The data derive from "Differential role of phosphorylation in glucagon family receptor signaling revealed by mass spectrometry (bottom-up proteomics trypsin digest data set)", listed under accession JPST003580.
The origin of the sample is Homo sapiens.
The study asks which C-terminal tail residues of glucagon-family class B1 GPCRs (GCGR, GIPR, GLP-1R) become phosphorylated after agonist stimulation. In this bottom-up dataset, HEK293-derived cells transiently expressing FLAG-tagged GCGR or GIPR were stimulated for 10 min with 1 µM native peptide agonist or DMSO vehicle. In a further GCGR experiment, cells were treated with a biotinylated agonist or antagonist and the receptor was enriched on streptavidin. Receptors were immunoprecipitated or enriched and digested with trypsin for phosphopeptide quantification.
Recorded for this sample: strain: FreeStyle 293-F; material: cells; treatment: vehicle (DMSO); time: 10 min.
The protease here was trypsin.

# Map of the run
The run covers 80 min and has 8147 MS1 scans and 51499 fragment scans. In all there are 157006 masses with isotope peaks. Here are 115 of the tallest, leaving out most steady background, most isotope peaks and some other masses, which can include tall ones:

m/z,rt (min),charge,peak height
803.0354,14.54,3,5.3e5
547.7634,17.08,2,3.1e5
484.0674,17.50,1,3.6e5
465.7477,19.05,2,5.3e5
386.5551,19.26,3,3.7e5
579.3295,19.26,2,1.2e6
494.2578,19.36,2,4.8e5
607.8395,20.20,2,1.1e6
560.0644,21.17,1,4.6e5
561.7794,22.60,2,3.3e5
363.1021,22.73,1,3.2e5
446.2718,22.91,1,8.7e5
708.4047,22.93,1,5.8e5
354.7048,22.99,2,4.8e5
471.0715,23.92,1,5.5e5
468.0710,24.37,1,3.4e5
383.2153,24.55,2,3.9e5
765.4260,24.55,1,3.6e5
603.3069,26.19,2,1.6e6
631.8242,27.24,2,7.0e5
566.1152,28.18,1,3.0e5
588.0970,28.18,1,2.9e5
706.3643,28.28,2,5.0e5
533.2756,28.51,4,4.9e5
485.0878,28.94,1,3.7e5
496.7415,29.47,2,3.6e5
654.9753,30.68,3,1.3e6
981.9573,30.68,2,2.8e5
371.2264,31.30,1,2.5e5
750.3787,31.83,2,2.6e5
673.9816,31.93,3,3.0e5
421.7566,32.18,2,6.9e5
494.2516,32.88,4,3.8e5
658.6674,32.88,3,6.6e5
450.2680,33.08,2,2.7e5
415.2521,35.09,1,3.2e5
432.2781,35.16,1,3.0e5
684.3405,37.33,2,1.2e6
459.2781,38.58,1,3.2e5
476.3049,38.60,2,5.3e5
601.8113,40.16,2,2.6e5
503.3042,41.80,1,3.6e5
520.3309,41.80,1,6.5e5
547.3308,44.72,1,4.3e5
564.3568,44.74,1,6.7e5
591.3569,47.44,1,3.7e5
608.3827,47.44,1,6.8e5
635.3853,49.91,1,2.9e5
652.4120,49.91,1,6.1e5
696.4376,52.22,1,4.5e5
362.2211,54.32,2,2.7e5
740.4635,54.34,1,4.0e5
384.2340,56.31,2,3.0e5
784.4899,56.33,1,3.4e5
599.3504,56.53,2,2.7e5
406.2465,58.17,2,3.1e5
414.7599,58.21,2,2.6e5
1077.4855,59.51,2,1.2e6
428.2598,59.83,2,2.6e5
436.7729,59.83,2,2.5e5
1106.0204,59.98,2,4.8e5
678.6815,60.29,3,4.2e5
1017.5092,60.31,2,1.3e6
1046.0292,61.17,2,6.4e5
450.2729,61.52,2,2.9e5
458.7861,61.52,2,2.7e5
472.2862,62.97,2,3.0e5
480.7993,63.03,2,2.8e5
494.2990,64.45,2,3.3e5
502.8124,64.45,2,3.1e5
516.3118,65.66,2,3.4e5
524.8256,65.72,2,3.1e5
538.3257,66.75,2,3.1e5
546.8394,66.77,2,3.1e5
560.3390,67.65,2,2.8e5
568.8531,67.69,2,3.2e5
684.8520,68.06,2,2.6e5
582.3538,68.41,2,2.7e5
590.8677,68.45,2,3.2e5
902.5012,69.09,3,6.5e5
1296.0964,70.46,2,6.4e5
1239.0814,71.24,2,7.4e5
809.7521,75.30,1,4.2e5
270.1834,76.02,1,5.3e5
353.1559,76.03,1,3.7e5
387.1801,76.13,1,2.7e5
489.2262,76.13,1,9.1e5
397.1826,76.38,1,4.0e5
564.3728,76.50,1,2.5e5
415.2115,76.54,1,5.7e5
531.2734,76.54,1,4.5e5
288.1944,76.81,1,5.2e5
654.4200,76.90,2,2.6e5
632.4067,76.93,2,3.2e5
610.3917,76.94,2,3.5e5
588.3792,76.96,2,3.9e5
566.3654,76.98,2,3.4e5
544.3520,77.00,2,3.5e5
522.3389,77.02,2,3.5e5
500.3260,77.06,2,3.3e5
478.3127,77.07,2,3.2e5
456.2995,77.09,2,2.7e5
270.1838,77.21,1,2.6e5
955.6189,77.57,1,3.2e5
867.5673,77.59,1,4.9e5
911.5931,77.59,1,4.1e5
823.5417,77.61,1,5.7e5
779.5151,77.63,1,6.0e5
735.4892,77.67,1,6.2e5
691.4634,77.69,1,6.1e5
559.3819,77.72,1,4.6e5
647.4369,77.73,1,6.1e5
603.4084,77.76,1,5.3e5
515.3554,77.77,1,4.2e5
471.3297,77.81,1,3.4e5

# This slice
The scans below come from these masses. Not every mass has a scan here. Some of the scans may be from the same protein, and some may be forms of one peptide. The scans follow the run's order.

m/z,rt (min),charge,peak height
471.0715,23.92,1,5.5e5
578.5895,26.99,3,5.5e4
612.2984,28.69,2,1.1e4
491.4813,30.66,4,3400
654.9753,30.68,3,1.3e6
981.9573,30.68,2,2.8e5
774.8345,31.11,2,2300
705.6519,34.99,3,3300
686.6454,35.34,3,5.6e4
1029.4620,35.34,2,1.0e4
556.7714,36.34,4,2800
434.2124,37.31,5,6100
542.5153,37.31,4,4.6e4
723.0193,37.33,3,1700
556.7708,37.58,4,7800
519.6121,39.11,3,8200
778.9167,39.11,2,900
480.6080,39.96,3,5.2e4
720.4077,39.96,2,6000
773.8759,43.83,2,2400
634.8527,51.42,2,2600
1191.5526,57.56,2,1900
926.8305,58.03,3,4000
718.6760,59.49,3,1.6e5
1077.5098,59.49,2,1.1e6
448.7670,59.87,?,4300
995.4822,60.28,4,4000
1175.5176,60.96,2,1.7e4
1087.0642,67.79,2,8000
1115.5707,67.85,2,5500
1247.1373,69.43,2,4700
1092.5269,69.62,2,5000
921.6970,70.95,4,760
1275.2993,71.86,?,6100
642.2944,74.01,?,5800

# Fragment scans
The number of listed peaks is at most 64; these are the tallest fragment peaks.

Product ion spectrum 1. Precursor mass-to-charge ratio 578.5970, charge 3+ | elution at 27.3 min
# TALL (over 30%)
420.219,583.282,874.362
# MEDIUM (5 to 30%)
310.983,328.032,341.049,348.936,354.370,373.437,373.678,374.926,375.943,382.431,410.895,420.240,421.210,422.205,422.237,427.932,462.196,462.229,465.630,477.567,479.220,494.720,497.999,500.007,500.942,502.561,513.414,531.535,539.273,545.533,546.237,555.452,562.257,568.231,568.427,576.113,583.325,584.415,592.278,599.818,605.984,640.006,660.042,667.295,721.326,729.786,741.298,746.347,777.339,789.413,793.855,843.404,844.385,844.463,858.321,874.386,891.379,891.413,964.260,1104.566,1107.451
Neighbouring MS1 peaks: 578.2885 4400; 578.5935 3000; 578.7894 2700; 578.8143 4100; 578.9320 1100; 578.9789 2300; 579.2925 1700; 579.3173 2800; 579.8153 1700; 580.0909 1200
Peaks accounted for: 583.282: y5, 420.219: y4, 874.362: b7-NH3, 891.379: b7, 843.404: y7, 777.339: b6, 494.720: b8++, 746.347: y6, 479.220: y8++, 373.678: y6++, 422.205: y7++, 462.229: b3
Plausible peptides:
1. (+57.02)-KFEEEGNPYYSSAR | very weak, 15%
2. KFE(+57.02)EEGNPYYSSAR | very weak, 5%

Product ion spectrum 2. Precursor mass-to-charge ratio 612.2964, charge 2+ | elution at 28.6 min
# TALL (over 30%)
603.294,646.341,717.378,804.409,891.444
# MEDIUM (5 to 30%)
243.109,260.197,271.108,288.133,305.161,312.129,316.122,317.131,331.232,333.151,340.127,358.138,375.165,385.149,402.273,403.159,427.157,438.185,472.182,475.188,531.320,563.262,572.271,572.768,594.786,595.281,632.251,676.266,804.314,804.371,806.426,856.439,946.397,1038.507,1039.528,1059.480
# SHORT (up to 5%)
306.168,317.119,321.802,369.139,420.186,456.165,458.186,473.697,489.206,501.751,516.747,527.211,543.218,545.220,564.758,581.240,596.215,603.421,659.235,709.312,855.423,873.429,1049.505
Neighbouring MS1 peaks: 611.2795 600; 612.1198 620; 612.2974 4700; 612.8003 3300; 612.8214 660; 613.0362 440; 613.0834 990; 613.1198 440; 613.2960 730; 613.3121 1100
Peaks accounted for: 603.294: p-H2O++, 891.444: y9, 804.409: y8, 717.378: y7, 646.341: y6, 305.161: a2, 531.320: y5, 402.273: y4, 1038.507: y10, 403.159: b3-NH3, 946.397: b9-H2O, 804.314: b7-H2O, 260.197: y2, 331.232: y3, 676.266: b6-NH3, 1059.480: b10-H2O, 333.151: b2, 489.206: b4-H2O, 420.186: b3, 873.429: y9-H2O
Plausible peptides:
1. (+57.02)-QFSSADEAALK | strong, 90%

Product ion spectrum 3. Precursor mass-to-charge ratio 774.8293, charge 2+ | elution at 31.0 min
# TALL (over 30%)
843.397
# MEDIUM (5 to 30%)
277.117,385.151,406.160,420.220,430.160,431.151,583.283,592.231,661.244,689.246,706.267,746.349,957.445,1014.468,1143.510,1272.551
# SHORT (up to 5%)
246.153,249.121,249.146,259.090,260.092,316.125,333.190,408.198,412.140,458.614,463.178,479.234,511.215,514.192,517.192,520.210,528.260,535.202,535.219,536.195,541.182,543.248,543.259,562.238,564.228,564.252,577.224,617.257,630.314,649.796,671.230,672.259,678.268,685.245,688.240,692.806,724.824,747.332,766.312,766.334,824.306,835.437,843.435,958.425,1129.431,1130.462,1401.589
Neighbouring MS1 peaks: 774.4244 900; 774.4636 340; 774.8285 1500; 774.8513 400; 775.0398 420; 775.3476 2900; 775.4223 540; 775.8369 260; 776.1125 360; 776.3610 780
Peaks accounted for: 843.397: y7, 1014.468: y9, 706.267: b6, 277.117: b2, 406.160: b3, 583.283: y5, 420.220: y4, 1272.551: y11, 1143.510: y10, 957.445: y8, 746.349: y6, 689.246: b6-NH3, 430.160: internal EEGN, 592.231: b5, 535.202: b4, 517.192: b4-H2O, 249.121: a2, 479.234: y8++, 766.312: p-NH3++, 1401.589: y12, 678.268: a6, 564.228: a5, 1129.431: b9, 246.153: y2, 333.190: y3, 511.215: internal PYYS
Plausible peptides:
1. FEEEGNPYYSSAR | very strong, 99%

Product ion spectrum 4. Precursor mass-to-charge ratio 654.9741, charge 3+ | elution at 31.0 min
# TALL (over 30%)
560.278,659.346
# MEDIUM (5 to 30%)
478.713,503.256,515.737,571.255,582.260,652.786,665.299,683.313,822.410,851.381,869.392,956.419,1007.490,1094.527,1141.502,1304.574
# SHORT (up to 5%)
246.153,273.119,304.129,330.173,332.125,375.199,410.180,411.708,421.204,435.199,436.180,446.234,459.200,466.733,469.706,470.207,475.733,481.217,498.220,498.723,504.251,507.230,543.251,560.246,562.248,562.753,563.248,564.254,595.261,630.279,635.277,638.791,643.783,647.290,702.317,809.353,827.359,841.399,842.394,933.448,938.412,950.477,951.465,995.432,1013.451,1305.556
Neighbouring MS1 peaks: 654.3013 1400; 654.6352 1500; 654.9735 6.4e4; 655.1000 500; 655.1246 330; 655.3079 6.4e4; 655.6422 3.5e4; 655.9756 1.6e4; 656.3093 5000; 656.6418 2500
Peaks accounted for: 560.278: y6, 659.346: y7, 822.410: y8, 503.256: y5, 652.786: b12++, 665.299: b7-H2O, 1141.502: b11, 571.255: b11++, 683.313: b7, 869.392: b8, 582.260: b6, 1007.490: y10, 478.713: b9++, 956.419: b9, 851.381: b8-H2O, 1304.574: b12, 1094.527: y11, 504.251: y10++, 950.477: y9, 481.217: b5, 643.783: b12-H2O++, 246.153: y2, 1013.451: b10, 436.180: internal SGQY, 543.251: y6-NH3, 435.199: b8++, 470.207: b9-NH3++, 564.254: b6-H2O, 562.753: b11-H2O++ isotope, 410.180: b4, 469.706: b9-H2O++, 446.234: y4, 938.412: b9-H2O, 562.248: b11-H2O++, 375.199: y3, 507.230: b10++, 411.708: y8++, 330.173: y7++, 273.119: internal SGQ, 466.733: y9-H2O++, 933.448: y9-NH3, 841.399: a8, 459.200: internal WSGQ, 498.220: b10-H2O++, 475.733: y9++, 995.432: b10-H2O, 702.317: b13++
Plausible peptides:
1. NAHSATTWSGQYVGGAEAR | very strong, 99%

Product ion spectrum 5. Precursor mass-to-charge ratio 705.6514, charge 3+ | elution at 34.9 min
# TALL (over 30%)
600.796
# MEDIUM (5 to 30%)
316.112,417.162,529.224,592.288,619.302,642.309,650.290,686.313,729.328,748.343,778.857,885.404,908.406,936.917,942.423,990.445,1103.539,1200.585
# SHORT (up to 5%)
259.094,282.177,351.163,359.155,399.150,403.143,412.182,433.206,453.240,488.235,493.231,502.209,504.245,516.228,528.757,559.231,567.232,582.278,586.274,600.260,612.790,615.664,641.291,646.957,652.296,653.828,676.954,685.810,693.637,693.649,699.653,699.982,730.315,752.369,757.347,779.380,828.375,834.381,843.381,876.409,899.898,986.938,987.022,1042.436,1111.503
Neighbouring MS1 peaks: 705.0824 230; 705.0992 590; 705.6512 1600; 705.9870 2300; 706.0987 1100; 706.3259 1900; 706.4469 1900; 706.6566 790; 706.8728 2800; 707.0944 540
Peaks accounted for: 729.328: y13++, 942.423: y8, 417.162: internal TGEE, 778.857: y14++, 650.290: y11++, 642.309: y4, 885.404: y7, 529.224: y3, 316.112: internal GEE, 757.347: y5, 986.938: y18++, 699.982: p-NH3+++, 641.291: y11-H2O++, 685.810: y12++, 828.375: y6, 1042.436: b11-H2O, 843.381: y15++, 403.143: internal SAED, 359.155: internal ATGE, 559.231: b6, 834.381: y15-H2O++, 412.182: b5-H2O, 699.653: p-H2O+++
Plausible peptides:
1. AATGEEVSAEDLGGADLH(+57.02)C(+57.02)R | moderate, 75%

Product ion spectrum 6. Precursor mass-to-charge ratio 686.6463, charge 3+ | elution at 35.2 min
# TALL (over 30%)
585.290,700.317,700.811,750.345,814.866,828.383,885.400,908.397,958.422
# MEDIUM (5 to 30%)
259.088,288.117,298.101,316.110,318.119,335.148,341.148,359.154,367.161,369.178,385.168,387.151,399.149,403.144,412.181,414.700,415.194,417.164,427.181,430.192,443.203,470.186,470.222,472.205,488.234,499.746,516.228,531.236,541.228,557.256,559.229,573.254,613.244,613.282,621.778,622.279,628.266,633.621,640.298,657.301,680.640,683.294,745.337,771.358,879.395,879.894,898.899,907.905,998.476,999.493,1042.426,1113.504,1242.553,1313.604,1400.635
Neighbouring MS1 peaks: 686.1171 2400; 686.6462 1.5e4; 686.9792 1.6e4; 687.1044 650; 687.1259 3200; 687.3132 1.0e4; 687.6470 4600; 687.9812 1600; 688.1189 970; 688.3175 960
Peaks accounted for: 885.400: y8, 700.811: y13++, 750.345: y14++, 585.290: y4, 828.383: y7, 700.317: y5, 958.422: y18++, 814.866: y15++, 472.205: y3, 907.905: y17++, 657.301: y12++, 499.746: y9++, 622.279: y11++ isotope, 403.144: internal SAED, 1400.635: y13, 1113.504: y10, 557.256: y10++, 621.778: y11++, 771.358: y6, 412.181: b5-H2O, 998.476: y9, 430.192: b5, 443.203: y8++, 335.148: y2, 288.117: internal TGE, 879.894: y16++ isotope, 640.298: b7-H2O, 1242.553: y11, 745.337: b8, 1042.426: b11-H2O, 680.640: p-H2O+++, 541.228: b6-H2O, 559.229: b6, 531.236: a6, 359.154: internal ATGE, 414.700: y7++, 683.294: y5-NH3, 318.119: y2-NH3, 879.395: y16++, 1313.604: y12, 898.899: y17-H2O++
Plausible peptides:
1. AATGEEVSAEDLGGADLHC(+57.02)R | very strong, 99%

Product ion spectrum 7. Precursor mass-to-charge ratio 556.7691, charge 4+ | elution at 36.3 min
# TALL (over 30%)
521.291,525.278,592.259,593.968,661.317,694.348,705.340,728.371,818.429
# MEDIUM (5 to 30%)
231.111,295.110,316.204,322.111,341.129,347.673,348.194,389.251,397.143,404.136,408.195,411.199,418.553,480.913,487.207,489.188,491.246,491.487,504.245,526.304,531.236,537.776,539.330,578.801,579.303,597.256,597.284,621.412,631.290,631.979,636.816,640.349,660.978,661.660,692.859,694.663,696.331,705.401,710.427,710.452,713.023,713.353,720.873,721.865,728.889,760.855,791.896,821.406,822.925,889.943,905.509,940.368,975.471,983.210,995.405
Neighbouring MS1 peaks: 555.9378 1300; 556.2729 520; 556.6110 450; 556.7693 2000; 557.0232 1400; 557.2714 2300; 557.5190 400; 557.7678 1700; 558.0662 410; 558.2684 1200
Peaks accounted for: 521.291: y8++, 592.259: b11++, 728.371: y12++, 713.353: y18+++ isotope, 821.406: y13++, 389.251: y3, 710.427: y6, 526.304: y4, 692.859: y11++, 713.023: y18+++, 631.979: y15+++, 889.943: y14++, 578.801: y9++, 660.978: y16+++
Plausible peptides:
1. SGVSDHWALDDH(+57.02)HALHLTR | very weak, 35%
2. SGVSDHWALDDHH(+57.02)ALHLTR | very weak, 35%

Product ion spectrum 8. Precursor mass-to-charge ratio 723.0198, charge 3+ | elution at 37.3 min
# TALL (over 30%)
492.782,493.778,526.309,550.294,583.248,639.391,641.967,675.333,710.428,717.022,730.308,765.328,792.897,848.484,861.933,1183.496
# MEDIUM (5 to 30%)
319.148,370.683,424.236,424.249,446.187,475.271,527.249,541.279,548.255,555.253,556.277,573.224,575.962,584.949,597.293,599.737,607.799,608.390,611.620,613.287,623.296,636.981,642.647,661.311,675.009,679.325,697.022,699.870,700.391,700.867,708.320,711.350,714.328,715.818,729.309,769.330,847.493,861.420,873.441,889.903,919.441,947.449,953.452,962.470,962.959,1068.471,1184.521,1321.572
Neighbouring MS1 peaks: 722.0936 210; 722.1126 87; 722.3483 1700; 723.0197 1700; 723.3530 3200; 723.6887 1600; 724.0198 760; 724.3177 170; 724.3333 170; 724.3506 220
Peaks accounted for: 710.428: y6, 717.022: p-H2O+++, 526.309: y4, 639.391: y5, 792.897: y13++, 492.782: y8++, 1183.496: b11, 583.248: b6, 550.294: y9++, 962.470: y16++, 424.249: y7++, 953.452: b9, 889.903: b16++, 769.330: b7, 446.187: b5, 847.493: y7, 555.253: a6, 729.309: b13++, 861.420: y14++, 1068.471: b10, 541.279: y9-H2O++, 607.799: y10++, 699.870: y12++
Plausible peptides:
1. SGVSDHWALDDHHALHLTR | very strong, 99%

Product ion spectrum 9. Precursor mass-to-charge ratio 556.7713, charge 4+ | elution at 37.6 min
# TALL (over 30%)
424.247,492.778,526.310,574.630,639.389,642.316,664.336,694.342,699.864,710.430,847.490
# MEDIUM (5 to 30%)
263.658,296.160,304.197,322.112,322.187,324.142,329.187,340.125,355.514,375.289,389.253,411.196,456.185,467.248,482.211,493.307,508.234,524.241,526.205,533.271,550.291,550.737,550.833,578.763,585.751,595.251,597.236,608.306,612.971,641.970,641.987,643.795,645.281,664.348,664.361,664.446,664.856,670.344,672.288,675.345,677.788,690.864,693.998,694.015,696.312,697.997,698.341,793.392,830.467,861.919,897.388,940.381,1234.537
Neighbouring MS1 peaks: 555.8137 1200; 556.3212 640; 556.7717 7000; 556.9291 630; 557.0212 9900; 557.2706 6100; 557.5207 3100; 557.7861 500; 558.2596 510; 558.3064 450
Peaks accounted for: 492.778: y8++, 710.430: y6, 639.389: y5, 424.247: y7++, 847.490: y7, 699.864: y12++, 526.310: y4, 664.856: y11++ isotope, 389.253: y3, 550.291: y9++, 664.348: y11++, 690.864: y12-H2O++, 322.187: internal HAL, 897.388: b8, 830.467: y7-NH3, 263.658: y4++, 694.015: y17+++
Plausible peptides:
1. SGVSDH(+57.02)WALDDHHALHLTR | very weak, 30%
2. (+57.02)-SGVSDHWALDDHHALHLTR | very weak, 20%
3. SGVSD(+57.02)HWALDDHHALHLTR | very weak, 5%

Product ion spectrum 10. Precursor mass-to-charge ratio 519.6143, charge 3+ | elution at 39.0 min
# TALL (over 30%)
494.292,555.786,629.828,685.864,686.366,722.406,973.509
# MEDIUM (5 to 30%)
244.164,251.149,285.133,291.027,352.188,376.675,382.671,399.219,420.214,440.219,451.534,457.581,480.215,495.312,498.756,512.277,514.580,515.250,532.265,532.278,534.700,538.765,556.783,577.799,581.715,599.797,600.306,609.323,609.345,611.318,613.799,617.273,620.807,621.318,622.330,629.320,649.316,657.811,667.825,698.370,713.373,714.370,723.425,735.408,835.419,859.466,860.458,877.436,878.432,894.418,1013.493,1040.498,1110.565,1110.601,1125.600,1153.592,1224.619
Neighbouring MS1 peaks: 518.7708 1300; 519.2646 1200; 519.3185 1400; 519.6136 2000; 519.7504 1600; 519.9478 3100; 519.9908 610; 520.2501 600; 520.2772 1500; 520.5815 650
Peaks accounted for: 555.786: y9++, 686.366: y11++ isotope, 685.864: y11++, 973.509: y8, 629.828: y10++ isotope, 494.292: y4, 722.406: y6, 629.320: y10++, 859.466: y7, 609.323: y5, 480.215: internal NHLD, 835.419: b7, 532.265: b9++, 613.799: b10++, 620.807: y10-NH3++, 457.581: y11+++, 1110.565: y9
Plausible peptides:
1. SVIFHNHLDYLAK | very strong, 99%

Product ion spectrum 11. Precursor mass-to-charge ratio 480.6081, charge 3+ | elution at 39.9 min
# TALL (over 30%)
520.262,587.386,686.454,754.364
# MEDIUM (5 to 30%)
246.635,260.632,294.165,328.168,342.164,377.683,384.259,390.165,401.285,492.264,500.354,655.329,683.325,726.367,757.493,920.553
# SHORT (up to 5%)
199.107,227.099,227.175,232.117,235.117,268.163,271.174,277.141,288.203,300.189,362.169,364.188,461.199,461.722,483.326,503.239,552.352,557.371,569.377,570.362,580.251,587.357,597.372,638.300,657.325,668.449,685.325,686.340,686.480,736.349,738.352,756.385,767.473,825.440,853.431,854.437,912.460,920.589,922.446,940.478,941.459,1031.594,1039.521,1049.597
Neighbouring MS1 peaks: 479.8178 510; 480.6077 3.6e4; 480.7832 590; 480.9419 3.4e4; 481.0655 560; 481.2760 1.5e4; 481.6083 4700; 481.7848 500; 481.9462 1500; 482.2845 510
Peaks accounted for: 587.386: y5, 520.262: b4, 686.454: y6, 754.364: b6, 683.325: b5, 500.354: y4, 401.285: y3, 757.493: y7, 726.367: a6, 294.165: b2, 342.164: b5++, 920.553: y8, 655.329: a5, 384.259: y3-NH3, 390.165: internal PEY, 260.632: b4++, 377.683: b6++, 492.264: a4, 277.141: b2-NH3, 271.174: y2-NH3, 825.440: a7, 288.203: y2, 461.199: internal PEYA, 854.437: b7 isotope, 853.431: b7, 569.377: y5-H2O, 235.117: internal HP, 922.446: b8-H2O, 736.349: b6-H2O, 570.362: y5-NH3, 1049.597: y9, 668.449: y6-H2O, 300.189: internal SVL, 461.722: b8-H2O++, 503.239: b4-NH3, 1039.521: b9, 483.326: y4-NH3, 1031.594: y9-H2O, 227.175: internal LL
Plausible peptides:
1. RHPEYAVSVLLR | very strong, 99%

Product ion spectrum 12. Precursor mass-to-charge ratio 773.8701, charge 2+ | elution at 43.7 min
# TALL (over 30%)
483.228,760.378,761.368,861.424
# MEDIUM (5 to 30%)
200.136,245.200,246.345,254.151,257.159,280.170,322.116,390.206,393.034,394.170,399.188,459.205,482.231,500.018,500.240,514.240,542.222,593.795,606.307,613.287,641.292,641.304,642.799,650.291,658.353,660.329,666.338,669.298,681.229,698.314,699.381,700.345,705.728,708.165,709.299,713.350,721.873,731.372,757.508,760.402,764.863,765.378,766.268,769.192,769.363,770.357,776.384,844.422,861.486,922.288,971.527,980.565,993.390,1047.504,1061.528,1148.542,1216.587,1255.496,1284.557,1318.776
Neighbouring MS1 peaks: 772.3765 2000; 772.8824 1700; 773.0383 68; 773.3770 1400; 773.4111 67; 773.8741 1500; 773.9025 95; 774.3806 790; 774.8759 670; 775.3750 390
Peaks accounted for: 760.378: y6, 861.424: y7, 483.228: b5-NH3, 257.159: a3, 1047.504: y8, 482.231: b5-H2O, 764.863: p-H2O++, 669.298: b6-NH3, 769.363: b7-H2O, 390.206: y3, 770.357: b7-NH3, 200.136: a2, 1148.542: y9, 500.240: b5
Plausible peptides:
1. (+57.02)-GLGNTWTPIC(+57.02)NTR | very weak, 35%

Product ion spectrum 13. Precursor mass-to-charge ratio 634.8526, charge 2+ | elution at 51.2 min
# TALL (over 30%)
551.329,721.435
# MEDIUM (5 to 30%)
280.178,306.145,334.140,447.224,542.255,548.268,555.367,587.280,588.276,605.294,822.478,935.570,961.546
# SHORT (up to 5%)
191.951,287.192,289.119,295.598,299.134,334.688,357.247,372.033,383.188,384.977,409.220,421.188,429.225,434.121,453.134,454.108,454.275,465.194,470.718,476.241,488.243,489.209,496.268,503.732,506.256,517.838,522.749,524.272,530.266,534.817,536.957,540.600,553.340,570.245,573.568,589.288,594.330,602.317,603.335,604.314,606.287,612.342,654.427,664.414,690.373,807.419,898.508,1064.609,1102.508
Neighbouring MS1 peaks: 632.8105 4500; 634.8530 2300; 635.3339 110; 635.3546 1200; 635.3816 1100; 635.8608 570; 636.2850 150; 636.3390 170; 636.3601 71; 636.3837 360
Peaks accounted for: nothing assigned
Plausible peptides: unknown

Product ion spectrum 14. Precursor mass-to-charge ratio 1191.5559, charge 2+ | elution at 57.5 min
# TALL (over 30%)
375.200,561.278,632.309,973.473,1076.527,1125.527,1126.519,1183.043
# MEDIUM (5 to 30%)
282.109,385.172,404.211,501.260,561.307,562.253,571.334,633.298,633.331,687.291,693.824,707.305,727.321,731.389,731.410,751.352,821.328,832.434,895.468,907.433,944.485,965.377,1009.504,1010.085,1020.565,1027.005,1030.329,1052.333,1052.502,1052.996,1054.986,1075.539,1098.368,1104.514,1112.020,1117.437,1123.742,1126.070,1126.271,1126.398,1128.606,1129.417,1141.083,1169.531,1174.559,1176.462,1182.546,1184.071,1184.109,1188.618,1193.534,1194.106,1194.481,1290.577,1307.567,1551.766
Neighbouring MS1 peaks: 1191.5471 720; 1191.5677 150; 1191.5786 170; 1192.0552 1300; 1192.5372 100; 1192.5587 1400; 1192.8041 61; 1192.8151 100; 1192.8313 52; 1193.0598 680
Peaks accounted for: 375.200: y3, 973.473: y19++, 1183.043: p-NH3++, 632.309: y5, 561.278: y4, 1125.527: b22++, 832.434: y7, 1075.539: y9, 1194.481: b13, 1052.996: y21++ isotope, 385.172: internal PATD, 731.389: y6, 821.328: b8, 1307.567: b14, 1182.546: p-H2O++, 1188.618: y10, 1176.462: b13-H2O, 965.377: b10, 1052.502: y21++
Plausible peptides:
1. YDSAPATDGSGTALGWTVAWKNN | very strong, 99%

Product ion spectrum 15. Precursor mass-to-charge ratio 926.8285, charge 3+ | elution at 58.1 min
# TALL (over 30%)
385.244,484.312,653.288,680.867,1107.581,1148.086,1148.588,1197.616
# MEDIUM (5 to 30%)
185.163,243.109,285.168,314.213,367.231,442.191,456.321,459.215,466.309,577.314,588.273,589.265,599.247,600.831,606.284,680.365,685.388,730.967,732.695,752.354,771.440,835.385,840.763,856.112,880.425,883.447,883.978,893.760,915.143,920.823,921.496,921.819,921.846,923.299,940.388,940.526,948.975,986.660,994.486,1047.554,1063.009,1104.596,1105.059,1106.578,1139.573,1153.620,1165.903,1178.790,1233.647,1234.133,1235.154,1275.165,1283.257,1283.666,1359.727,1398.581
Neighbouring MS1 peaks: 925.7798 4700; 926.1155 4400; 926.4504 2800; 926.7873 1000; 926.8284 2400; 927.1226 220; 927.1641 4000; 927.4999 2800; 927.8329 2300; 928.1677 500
Peaks accounted for: 1148.588: y21++ isotope, 1148.086: y21++, 385.244: b4, 680.867: b13-NH3++, 1197.616: y22++, 484.312: b5, 1283.666: y24++, 577.314: y11++, 367.231: b4-H2O, 1153.620: y11, 771.440: y7, 920.823: p-H2O+++, 1359.727: b13-H2O, 456.321: a5, 856.112: y24+++, 883.447: b9-NH3, 685.388: b7, 680.365: b13-H2O++, 185.163: a2, 1139.573: y21-NH3++, 1047.554: y19++, 1275.165: y24-NH3++
Plausible peptides:
1. LVTAVSNNTIQVHTFPEGVPDGILTR | strong, 90%

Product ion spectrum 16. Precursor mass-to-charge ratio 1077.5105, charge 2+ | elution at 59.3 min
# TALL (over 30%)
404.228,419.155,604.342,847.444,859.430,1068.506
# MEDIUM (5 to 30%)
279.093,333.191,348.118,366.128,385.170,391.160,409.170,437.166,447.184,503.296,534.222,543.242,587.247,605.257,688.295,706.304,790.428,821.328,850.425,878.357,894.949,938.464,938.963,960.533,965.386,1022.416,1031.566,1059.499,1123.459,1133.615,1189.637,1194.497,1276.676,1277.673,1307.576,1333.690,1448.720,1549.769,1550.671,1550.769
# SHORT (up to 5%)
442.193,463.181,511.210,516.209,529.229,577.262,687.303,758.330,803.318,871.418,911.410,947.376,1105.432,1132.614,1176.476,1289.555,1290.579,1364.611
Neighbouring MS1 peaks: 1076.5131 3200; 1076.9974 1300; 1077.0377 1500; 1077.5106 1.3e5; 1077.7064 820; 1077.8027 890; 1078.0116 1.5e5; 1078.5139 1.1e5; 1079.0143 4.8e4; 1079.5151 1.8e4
Relative to scan 14, this peptide measures about 228.09 Da lighter. The peaks in common include that scan's b8, b10, b13 and b14. Moved by the same mass: scan 14's y4 to 333.191 (y2 here), y5 to 404.228 (y3 here), y6 to 503.296 (y4 here), y7 to 604.342 (y5 here), y9 to 847.444 (y7 here).
Peaks accounted for: 859.430: y17++, 404.228: y3, 604.342: y5, 419.155: b4-H2O, 1068.506: p-H2O++, 847.444: y7, 437.166: b4, 333.191: y2, 1333.690: y13, 366.128: b3, 821.328: b8, 605.257: b6, 503.296: y4, 706.304: b7, 960.533: y8, 1189.637: y11, 1031.566: y9, 938.963: y19++ isotope, 1448.720: y14, 894.949: y18++, 385.170: internal PATD, 688.295: b7-H2O, 938.464: y19++, 348.118: b3-H2O, 1307.576: b14, 965.386: b10, 790.428: y6, 1194.497: b13, 587.247: b6-H2O, 279.093: b2, 1123.459: b12, 409.170: a4, 534.222: b5, 1277.673: y12 isotope, 850.425: y17-H2O++, 1550.769: y15 isotope, 1549.769: y15, 1276.676: y12, 1022.416: b11, 878.357: b9, 1550.671: b16, 1133.615: y10 isotope, 1176.476: b13-H2O, 516.209: b5-H2O, 947.376: b10-H2O, 1132.614: y10, 577.262: a6, 1289.555: b14-H2O, 803.318: b8-H2O, 529.229: internal PATDGS, 1105.432: b12-H2O, 442.193: internal PATDG, 1364.611: b15
Plausible peptides:
1. YDSAPATDGSGTALGWTVAWK | strong, 95%

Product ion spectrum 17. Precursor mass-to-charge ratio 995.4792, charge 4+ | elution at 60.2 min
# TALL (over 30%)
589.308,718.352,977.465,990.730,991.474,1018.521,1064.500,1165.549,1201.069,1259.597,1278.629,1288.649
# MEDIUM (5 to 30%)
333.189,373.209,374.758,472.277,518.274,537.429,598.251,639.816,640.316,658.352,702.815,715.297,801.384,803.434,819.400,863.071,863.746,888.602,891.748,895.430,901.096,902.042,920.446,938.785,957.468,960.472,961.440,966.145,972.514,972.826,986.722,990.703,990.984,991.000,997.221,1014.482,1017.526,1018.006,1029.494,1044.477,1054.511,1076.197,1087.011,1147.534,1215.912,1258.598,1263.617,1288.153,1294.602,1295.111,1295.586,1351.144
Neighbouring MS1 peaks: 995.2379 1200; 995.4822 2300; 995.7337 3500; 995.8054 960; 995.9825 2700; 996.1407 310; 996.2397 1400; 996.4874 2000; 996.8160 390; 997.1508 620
Peaks accounted for: 1165.549: y11, 977.465: y9, 1064.500: y10, 1288.649: y24++, 589.308: y5, 1278.629: y12, 718.352: y6, 990.984: p-H2O++++, 920.446: y8, 1295.111: b24++ isotope, 901.096: b25+++, 819.400: y7, 1018.006: y18++, 333.189: y2, 1351.144: b25++, 518.274: y4, 1147.534: y11-H2O, 1029.494: b20++, 938.785: b26+++, 1294.602: b24++, 1087.011: b21++, 801.384: b23+++, 639.816: y12++, 895.430: y16-NH3++
Plausible peptides:
1. NAHSATTWSGQYVGGAEARIN(+0.98)TQWLLTSGTTEANAWK | weak, 45%
2. N(+0.98)AHSATTWSGQYVGGAEARINTQWLLTSGTTEANAWK | very weak, 25%

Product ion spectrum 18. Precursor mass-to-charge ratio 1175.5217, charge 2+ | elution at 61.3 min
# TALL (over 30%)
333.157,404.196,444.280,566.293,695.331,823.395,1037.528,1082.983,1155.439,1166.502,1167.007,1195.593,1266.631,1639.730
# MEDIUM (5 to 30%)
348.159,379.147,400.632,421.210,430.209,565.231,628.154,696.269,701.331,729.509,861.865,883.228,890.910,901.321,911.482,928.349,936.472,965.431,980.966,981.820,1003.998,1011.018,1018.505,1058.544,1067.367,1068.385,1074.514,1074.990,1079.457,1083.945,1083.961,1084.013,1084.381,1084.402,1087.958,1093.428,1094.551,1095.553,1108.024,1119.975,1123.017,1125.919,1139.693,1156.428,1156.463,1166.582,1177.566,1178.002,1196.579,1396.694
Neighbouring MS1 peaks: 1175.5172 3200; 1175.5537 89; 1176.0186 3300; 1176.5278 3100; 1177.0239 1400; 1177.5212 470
Peaks accounted for: 1167.007: p-NH3++, 1155.439: b10, 695.331: y5, 823.395: y6, 1037.528: y8, 1195.593: y10, 566.293: y4, 333.157: b3, 1266.631: y11, 404.196: b4, 1082.983: y18++, 1639.730: y14, 1166.502: p-H2O++, 1084.402: b9, 1094.551: y9, 1095.553: y9 isotope, 1177.566: y10-H2O, 936.472: y7, 1067.367: b9-NH3
Plausible peptides:
1. NAFAC(+57.02)FDEEATGTIQEDYLR | very strong, 99%

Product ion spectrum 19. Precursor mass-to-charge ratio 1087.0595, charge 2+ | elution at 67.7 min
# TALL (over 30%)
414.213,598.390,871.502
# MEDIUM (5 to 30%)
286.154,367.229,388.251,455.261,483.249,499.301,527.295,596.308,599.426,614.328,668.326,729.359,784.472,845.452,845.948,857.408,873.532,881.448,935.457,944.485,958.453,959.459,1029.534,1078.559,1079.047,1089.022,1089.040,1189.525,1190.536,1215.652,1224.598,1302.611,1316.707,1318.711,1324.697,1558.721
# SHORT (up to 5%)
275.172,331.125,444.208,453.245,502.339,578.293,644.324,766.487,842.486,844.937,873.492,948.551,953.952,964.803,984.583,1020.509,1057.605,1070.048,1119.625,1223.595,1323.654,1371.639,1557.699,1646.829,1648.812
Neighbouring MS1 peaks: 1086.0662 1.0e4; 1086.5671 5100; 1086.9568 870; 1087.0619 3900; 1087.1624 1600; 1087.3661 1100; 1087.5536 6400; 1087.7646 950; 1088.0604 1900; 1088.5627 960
Peaks accounted for: 598.390: y5, 871.502: y7, 414.213: b3, 527.295: b4, 388.251: y3, 784.472: y6, 1302.611: b11, 1215.652: y10, 614.328: b5, 857.408: b7, 1078.559: p-NH3++, 944.485: y16++, 1316.707: y11, 1558.721: b13-NH3, 286.154: b2, 499.301: a4, 596.308: b5-H2O, 729.359: b6, 1189.525: b10, 958.453: b8, 444.208: internal QISD, 1371.639: b12-H2O, 984.583: y8, 275.172: y2, 1557.699: b13-H2O, 1646.829: y14, 331.125: internal SDQ
Plausible peptides:
1. VWQISDQTC(+57.02)AISWPLLQK | very strong, 99%

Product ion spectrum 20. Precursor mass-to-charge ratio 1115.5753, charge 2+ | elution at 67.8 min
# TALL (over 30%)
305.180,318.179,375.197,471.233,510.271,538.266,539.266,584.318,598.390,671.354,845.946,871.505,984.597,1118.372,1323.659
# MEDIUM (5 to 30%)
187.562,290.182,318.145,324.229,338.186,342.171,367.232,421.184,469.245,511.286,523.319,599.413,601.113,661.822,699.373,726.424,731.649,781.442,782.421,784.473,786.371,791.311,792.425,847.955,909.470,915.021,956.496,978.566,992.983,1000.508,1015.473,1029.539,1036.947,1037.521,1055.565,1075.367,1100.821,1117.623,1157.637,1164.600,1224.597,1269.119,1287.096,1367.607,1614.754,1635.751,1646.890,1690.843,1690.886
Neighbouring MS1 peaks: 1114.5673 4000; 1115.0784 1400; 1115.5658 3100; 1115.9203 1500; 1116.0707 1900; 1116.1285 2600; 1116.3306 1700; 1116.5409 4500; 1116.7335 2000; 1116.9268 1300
Relative to scan 19, the neutral mass is about 57.03 Da heavier. Shared peaks include scan 19's y5, y6, y7 and y8. Shifted by that mass: scan 19's b3 to 471.233, b4 to 584.318, b5 to 671.354, b8 to 1015.473.
Peaks accounted for: 471.233: b3, 598.390: y5, 871.505: y7, 584.318: b4, 671.354: b5, 984.597: y8, 1037.521: y17++, 786.371: b6, 1015.473: b8, 324.229: internal PLL, 784.473: y6, 1614.754: b13-H2O
Plausible peptides:
1. (+57.02)-VWQISDQTC(+57.02)AISWPLLQK | strong, 90%

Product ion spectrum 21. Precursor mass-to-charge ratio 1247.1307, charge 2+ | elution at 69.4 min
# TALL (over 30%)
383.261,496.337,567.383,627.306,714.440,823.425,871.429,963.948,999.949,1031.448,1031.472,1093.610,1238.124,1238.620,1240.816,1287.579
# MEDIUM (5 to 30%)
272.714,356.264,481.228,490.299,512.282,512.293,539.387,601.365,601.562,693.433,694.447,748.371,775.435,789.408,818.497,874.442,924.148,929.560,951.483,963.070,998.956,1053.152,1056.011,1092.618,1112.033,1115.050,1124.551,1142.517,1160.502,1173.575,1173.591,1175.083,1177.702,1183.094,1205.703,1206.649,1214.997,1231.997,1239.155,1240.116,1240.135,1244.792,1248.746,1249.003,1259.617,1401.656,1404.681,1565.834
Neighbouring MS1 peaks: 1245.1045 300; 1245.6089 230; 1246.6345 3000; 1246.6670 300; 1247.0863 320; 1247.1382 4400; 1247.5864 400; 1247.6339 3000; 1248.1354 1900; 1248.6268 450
Peaks accounted for: 871.429: y7, 1238.620: p-NH3++, 383.261: b4, 567.383: b6, 627.306: y5, 963.948: y15++, 1238.124: p-H2O++, 1031.472: y8, 1205.703: b11, 1177.702: a11, 1401.656: y11, 1056.011: y17++, 1142.517: y9-H2O, 1092.618: b10, 1160.502: y9, 512.282: y4, 1124.551: b19++, 929.560: b9
Plausible peptides:
1. GLVLIAFSQYLQQ(+0.98)C(+57.02)PFDEHVK | moderate, 75%
2. GLVLIAFSQYLQ(+0.98)QC(+57.02)PFDEHVK | very weak, 15%

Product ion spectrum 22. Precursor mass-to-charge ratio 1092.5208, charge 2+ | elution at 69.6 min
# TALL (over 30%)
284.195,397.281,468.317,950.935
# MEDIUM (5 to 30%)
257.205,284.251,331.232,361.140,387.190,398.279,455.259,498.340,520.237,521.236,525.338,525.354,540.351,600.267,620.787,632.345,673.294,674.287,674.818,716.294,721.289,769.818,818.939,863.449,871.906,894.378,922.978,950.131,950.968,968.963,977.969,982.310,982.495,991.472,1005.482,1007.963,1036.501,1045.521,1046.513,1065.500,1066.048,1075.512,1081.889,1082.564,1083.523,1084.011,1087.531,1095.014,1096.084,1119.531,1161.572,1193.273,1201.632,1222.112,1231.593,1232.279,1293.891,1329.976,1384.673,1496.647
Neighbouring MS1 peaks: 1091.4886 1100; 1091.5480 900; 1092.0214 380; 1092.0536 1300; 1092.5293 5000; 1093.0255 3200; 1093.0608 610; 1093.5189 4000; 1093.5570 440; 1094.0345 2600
Peaks accounted for: 397.281: b3, 950.935: y16++, 284.195: b2, 468.317: b4, 331.232: y3, 632.345: y5, 1084.011: p-NH3++, 1161.572: b10-H2O, 1005.482: y8, 525.338: b5, 1119.531: y9, 1496.647: y12, 1083.523: p-H2O++, 894.378: y15++
Plausible peptides:
1. (+57.02)-LLLAGYDDFNC(+57.02)NVWDALK | moderate, 75%

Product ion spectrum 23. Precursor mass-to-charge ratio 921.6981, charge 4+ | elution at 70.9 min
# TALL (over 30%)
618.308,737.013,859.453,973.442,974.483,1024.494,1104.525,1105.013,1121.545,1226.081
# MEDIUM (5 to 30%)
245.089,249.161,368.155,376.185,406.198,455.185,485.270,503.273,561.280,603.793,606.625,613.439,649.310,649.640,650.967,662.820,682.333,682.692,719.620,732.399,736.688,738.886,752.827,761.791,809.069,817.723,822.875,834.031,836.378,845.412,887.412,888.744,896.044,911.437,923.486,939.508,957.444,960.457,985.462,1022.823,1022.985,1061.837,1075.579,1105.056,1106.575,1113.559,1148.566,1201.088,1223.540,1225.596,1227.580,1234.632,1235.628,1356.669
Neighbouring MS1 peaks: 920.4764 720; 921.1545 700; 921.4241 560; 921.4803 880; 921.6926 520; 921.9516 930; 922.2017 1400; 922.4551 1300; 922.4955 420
Peaks accounted for: 974.483: y8, 618.308: y5, 1104.525: b18++, 859.453: y7, 1121.545: y9, 973.442: b16++, 1235.628: y10 isotope, 682.333: y11++, 1225.596: b20++, 1234.632: y10, 649.640: b16+++ isotope, 957.444: y8-NH3, 1022.985: b17++, 1022.823: b25+++, 738.886: y12++, 485.270: y4-H2O, 561.280: y9++, 503.273: y4, 1201.088: y20-NH3++, 736.688: b18+++, 406.198: internal YIE, 836.378: b14-NH3++, 376.185: internal LFD, 649.310: b16+++
Plausible peptides:
1. IHHELNQFC(+57.02)SAHTLQEVYIELFDQIDENLK | strong, 90%

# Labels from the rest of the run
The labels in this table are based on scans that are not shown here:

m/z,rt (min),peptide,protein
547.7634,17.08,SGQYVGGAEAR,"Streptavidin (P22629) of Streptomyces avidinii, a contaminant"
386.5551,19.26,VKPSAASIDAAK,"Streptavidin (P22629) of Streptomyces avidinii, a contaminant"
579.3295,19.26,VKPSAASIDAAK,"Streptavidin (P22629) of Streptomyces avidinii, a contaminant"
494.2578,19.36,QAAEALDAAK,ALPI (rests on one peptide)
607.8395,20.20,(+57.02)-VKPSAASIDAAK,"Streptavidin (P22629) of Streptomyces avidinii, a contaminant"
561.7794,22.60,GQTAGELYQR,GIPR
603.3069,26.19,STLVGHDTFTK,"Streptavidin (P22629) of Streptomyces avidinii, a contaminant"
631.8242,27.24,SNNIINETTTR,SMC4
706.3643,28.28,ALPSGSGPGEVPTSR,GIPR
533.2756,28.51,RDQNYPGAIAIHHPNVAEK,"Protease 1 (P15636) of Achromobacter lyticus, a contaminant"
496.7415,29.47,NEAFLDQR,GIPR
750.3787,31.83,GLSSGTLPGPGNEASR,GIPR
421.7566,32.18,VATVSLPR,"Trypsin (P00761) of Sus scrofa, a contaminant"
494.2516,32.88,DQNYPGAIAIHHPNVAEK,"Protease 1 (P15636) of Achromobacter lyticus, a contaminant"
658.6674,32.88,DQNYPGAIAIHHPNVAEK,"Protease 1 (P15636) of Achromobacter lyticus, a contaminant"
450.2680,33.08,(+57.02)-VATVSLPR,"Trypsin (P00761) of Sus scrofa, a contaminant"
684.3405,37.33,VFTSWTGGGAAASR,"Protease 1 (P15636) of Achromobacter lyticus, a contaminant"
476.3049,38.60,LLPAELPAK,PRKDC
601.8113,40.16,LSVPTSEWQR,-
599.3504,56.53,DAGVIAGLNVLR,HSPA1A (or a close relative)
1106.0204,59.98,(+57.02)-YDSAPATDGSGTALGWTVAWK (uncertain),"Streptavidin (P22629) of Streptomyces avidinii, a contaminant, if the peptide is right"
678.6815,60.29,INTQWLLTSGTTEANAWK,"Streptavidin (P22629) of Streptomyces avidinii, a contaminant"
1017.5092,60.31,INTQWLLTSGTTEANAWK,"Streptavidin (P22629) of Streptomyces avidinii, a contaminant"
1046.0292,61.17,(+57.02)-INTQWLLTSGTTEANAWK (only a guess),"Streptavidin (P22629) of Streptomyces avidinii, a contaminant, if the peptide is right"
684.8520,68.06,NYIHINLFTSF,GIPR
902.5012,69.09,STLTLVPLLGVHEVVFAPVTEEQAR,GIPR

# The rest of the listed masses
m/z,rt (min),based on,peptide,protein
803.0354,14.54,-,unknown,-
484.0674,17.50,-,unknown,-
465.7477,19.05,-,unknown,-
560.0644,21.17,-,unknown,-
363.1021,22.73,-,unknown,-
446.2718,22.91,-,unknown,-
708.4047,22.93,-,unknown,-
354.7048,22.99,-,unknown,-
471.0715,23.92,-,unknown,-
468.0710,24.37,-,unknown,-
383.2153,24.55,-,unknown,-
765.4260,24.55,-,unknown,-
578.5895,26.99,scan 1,(+57.02)-KFEEEGNPYYSSAR (only a guess),"MCCC2, if the peptide is right"
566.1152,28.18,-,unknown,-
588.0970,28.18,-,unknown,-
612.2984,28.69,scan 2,(+57.02)-QFSSADEAALK,MCCC2
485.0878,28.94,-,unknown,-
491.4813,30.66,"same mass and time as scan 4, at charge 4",NAHSATTWSGQYVGGAEAR,"Streptavidin (P22629) of Streptomyces avidinii, a contaminant"
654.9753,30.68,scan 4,NAHSATTWSGQYVGGAEAR,"Streptavidin (P22629) of Streptomyces avidinii, a contaminant"
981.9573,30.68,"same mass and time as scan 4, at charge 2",NAHSATTWSGQYVGGAEAR,"Streptavidin (P22629) of Streptomyces avidinii, a contaminant"
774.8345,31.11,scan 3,FEEEGNPYYSSAR,MCCC2
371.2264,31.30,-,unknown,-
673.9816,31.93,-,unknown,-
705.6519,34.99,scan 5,AATGEEVSAEDLGGADLH(+57.02)C(+57.02)R (uncertain),"MCCC2, if the peptide is right"
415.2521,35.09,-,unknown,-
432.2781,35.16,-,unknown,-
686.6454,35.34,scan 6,AATGEEVSAEDLGGADLHC(+57.02)R,MCCC2
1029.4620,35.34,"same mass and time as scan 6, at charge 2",AATGEEVSAEDLGGADLHC(+57.02)R,MCCC2
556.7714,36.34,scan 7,SGVSDHWALDDH(+57.02)HALHLTR (only a guess),"MCCC2, if the peptide is right"
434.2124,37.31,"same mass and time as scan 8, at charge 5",SGVSDHWALDDHHALHLTR,MCCC2
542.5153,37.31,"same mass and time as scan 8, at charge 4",SGVSDHWALDDHHALHLTR,MCCC2
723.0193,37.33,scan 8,SGVSDHWALDDHHALHLTR,MCCC2
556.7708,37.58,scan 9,SGVSDH(+57.02)WALDDHHALHLTR (only a guess),"MCCC2, if the peptide is right"
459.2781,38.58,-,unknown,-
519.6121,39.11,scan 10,SVIFHNHLDYLAK,WDHD1
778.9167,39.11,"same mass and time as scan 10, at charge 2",SVIFHNHLDYLAK,WDHD1
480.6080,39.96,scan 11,RHPEYAVSVLLR,"ALB of Bos taurus, a contaminant"
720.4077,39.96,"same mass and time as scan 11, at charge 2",RHPEYAVSVLLR,"ALB of Bos taurus, a contaminant"
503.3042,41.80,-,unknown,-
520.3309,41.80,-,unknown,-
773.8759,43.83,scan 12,(+57.02)-GLGNTWTPIC(+57.02)NTR (only a guess),"WDHD1, if the peptide is right"
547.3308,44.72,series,"probably an ethoxylated polymer, in a series with steps of C2H4O",-
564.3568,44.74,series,"probably an ethoxylated polymer, in a series with steps of C2H4O",-
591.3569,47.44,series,"probably an ethoxylated polymer, in a series with steps of C2H4O",-
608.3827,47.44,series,"probably an ethoxylated polymer, in a series with steps of C2H4O",-
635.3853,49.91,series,"probably an ethoxylated polymer, in a series with steps of C2H4O",-
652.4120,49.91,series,"probably an ethoxylated polymer, in a series with steps of C2H4O",-
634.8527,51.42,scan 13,unknown,-
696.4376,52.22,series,"probably an ethoxylated polymer, in a series with steps of C2H4O",-
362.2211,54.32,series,"probably an ethoxylated polymer, in a series with steps of C2H4O",-
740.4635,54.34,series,"probably an ethoxylated polymer, in a series with steps of C2H4O",-
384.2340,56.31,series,"probably an ethoxylated polymer, in a series with steps of C2H4O",-
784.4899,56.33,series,"probably an ethoxylated polymer, in a series with steps of C2H4O",-
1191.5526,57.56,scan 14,YDSAPATDGSGTALGWTVAWKNN,"Streptavidin (P22629) of Streptomyces avidinii, a contaminant"
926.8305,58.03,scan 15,LVTAVSNNTIQVHTFPEGVPDGILTR,WDHD1
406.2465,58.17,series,"probably an ethoxylated polymer, in a series with steps of C2H4O",-
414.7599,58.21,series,"probably an ethoxylated polymer, in a series with steps of C2H4O",-
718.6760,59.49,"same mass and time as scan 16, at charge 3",YDSAPATDGSGTALGWTVAWK,"Streptavidin (P22629) of Streptomyces avidinii, a contaminant"
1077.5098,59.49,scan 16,YDSAPATDGSGTALGWTVAWK,"Streptavidin (P22629) of Streptomyces avidinii, a contaminant"
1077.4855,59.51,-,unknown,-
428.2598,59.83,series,"probably an ethoxylated polymer, in a series with steps of C2H4O",-
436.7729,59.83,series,"probably an ethoxylated polymer, in a series with steps of C2H4O",-
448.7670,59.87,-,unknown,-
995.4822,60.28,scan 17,NAHSATTWSGQYVGGAEARIN(+0.98)TQWLLTSGTTEANAWK (only a guess),"Streptavidin (P22629) of Streptomyces avidinii, a contaminant, if the peptide is right"
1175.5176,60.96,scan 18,NAFAC(+57.02)FDEEATGTIQEDYLR,MYL12A (or a close relative)
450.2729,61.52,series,"probably an ethoxylated polymer, in a series with steps of C2H4O",-
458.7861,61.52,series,"probably an ethoxylated polymer, in a series with steps of C2H4O",-
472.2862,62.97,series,"probably an ethoxylated polymer, in a series with steps of C2H4O",-
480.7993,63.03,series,"probably an ethoxylated polymer, in a series with steps of C2H4O",-
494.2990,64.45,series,"probably an ethoxylated polymer, in a series with steps of C2H4O",-
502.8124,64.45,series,"probably an ethoxylated polymer, in a series with steps of C2H4O",-
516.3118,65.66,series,"probably an ethoxylated polymer, in a series with steps of C2H4O",-
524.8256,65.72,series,"probably an ethoxylated polymer, in a series with steps of C2H4O",-
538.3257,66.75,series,"probably an ethoxylated polymer, in a series with steps of C2H4O",-
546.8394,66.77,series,"probably an ethoxylated polymer, in a series with steps of C2H4O",-
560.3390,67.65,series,"probably an ethoxylated polymer, in a series with steps of C2H4O",-
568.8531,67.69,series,"probably an ethoxylated polymer, in a series with steps of C2H4O",-
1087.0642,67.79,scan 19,VWQISDQTC(+57.02)AISWPLLQK,WDHD1
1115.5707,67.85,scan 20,(+57.02)-VWQISDQTC(+57.02)AISWPLLQK,WDHD1
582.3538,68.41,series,"probably an ethoxylated polymer, in a series with steps of C2H4O",-
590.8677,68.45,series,"probably an ethoxylated polymer, in a series with steps of C2H4O",-
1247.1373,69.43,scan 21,GLVLIAFSQYLQQ(+0.98)C(+57.02)PFDEHVK (site uncertain),"ALB of Bos taurus, a contaminant"
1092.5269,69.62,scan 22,(+57.02)-LLLAGYDDFNC(+57.02)NVWDALK (uncertain),"GNB1, if the peptide is right"
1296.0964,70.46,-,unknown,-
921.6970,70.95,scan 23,IHHELNQFC(+57.02)SAHTLQEVYIELFDQIDENLK,ERLIN1
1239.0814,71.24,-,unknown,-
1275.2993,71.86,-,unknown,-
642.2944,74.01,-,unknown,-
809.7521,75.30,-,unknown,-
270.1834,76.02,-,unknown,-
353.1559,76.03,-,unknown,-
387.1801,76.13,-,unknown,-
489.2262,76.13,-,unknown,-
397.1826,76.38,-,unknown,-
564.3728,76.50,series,"probably an ethoxylated polymer, in a series with steps of C2H4O",-
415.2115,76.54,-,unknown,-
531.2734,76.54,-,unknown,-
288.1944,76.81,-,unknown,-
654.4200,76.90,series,"probably an ethoxylated polymer, in a series with steps of C2H4O",-
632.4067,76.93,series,"probably an ethoxylated polymer, in a series with steps of C2H4O",-
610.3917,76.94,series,"probably an ethoxylated polymer, in a series with steps of C2H4O",-
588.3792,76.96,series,"probably an ethoxylated polymer, in a series with steps of C2H4O",-
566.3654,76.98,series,"probably an ethoxylated polymer, in a series with steps of C2H4O",-
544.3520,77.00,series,"probably an ethoxylated polymer, in a series with steps of C2H4O",-
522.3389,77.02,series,"probably an ethoxylated polymer, in a series with steps of C2H4O",-
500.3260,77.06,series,"probably an ethoxylated polymer, in a series with steps of C2H4O",-
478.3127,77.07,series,"probably an ethoxylated polymer, in a series with steps of C2H4O",-
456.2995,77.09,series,"probably an ethoxylated polymer, in a series with steps of C2H4O",-
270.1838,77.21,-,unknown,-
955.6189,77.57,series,"probably an ethoxylated polymer, in a series with steps of C2H4O",-
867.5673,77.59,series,"probably an ethoxylated polymer, in a series with steps of C2H4O",-
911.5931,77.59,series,"probably an ethoxylated polymer, in a series with steps of C2H4O",-
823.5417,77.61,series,"probably an ethoxylated polymer, in a series with steps of C2H4O",-
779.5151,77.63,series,"probably an ethoxylated polymer, in a series with steps of C2H4O",-
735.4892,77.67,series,"probably an ethoxylated polymer, in a series with steps of C2H4O",-
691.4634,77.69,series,"probably an ethoxylated polymer, in a series with steps of C2H4O",-
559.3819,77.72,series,"probably an ethoxylated polymer, in a series with steps of C2H4O",-
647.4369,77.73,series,"probably an ethoxylated polymer, in a series with steps of C2H4O",-
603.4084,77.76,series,"probably an ethoxylated polymer, in a series with steps of C2H4O",-
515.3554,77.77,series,"probably an ethoxylated polymer, in a series with steps of C2H4O",-
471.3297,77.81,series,"probably an ethoxylated polymer, in a series with steps of C2H4O",-

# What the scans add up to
- Scans 2, 3, 6 and 8: 4 peptides of Methylcrotonoyl-CoA carboxylase beta chain, mitochondrial (MCCC2, Q9HCC0). These scans cover residues 249-268, 270-288, 496-506 and 513-525 of its 563 residues. Scans 1, 5, 7 and 9 may belong here too.
- Scans 4, 14 and 16: 3 peptides of Streptavidin (P22629, Streptomyces avidinii), a common contaminant. These scans cover residues 84-106 and 109-127 of its 183 residues. Scan 17 may belong here too.
- Scans 10, 15, 19 and 20: 3 peptides of WD repeat and HMG-box DNA-binding protein 1 (WDHD1, O75717). These scans cover residues 67-92, 162-179 and 732-744 of its 1129 residues. Scan 12 may belong here too.
- Scans 11 and 21: 2 peptides of Albumin (ALB, P02769, Bos taurus), a common contaminant. These scans cover residues 45-65 and 360-371 of its 607 residues.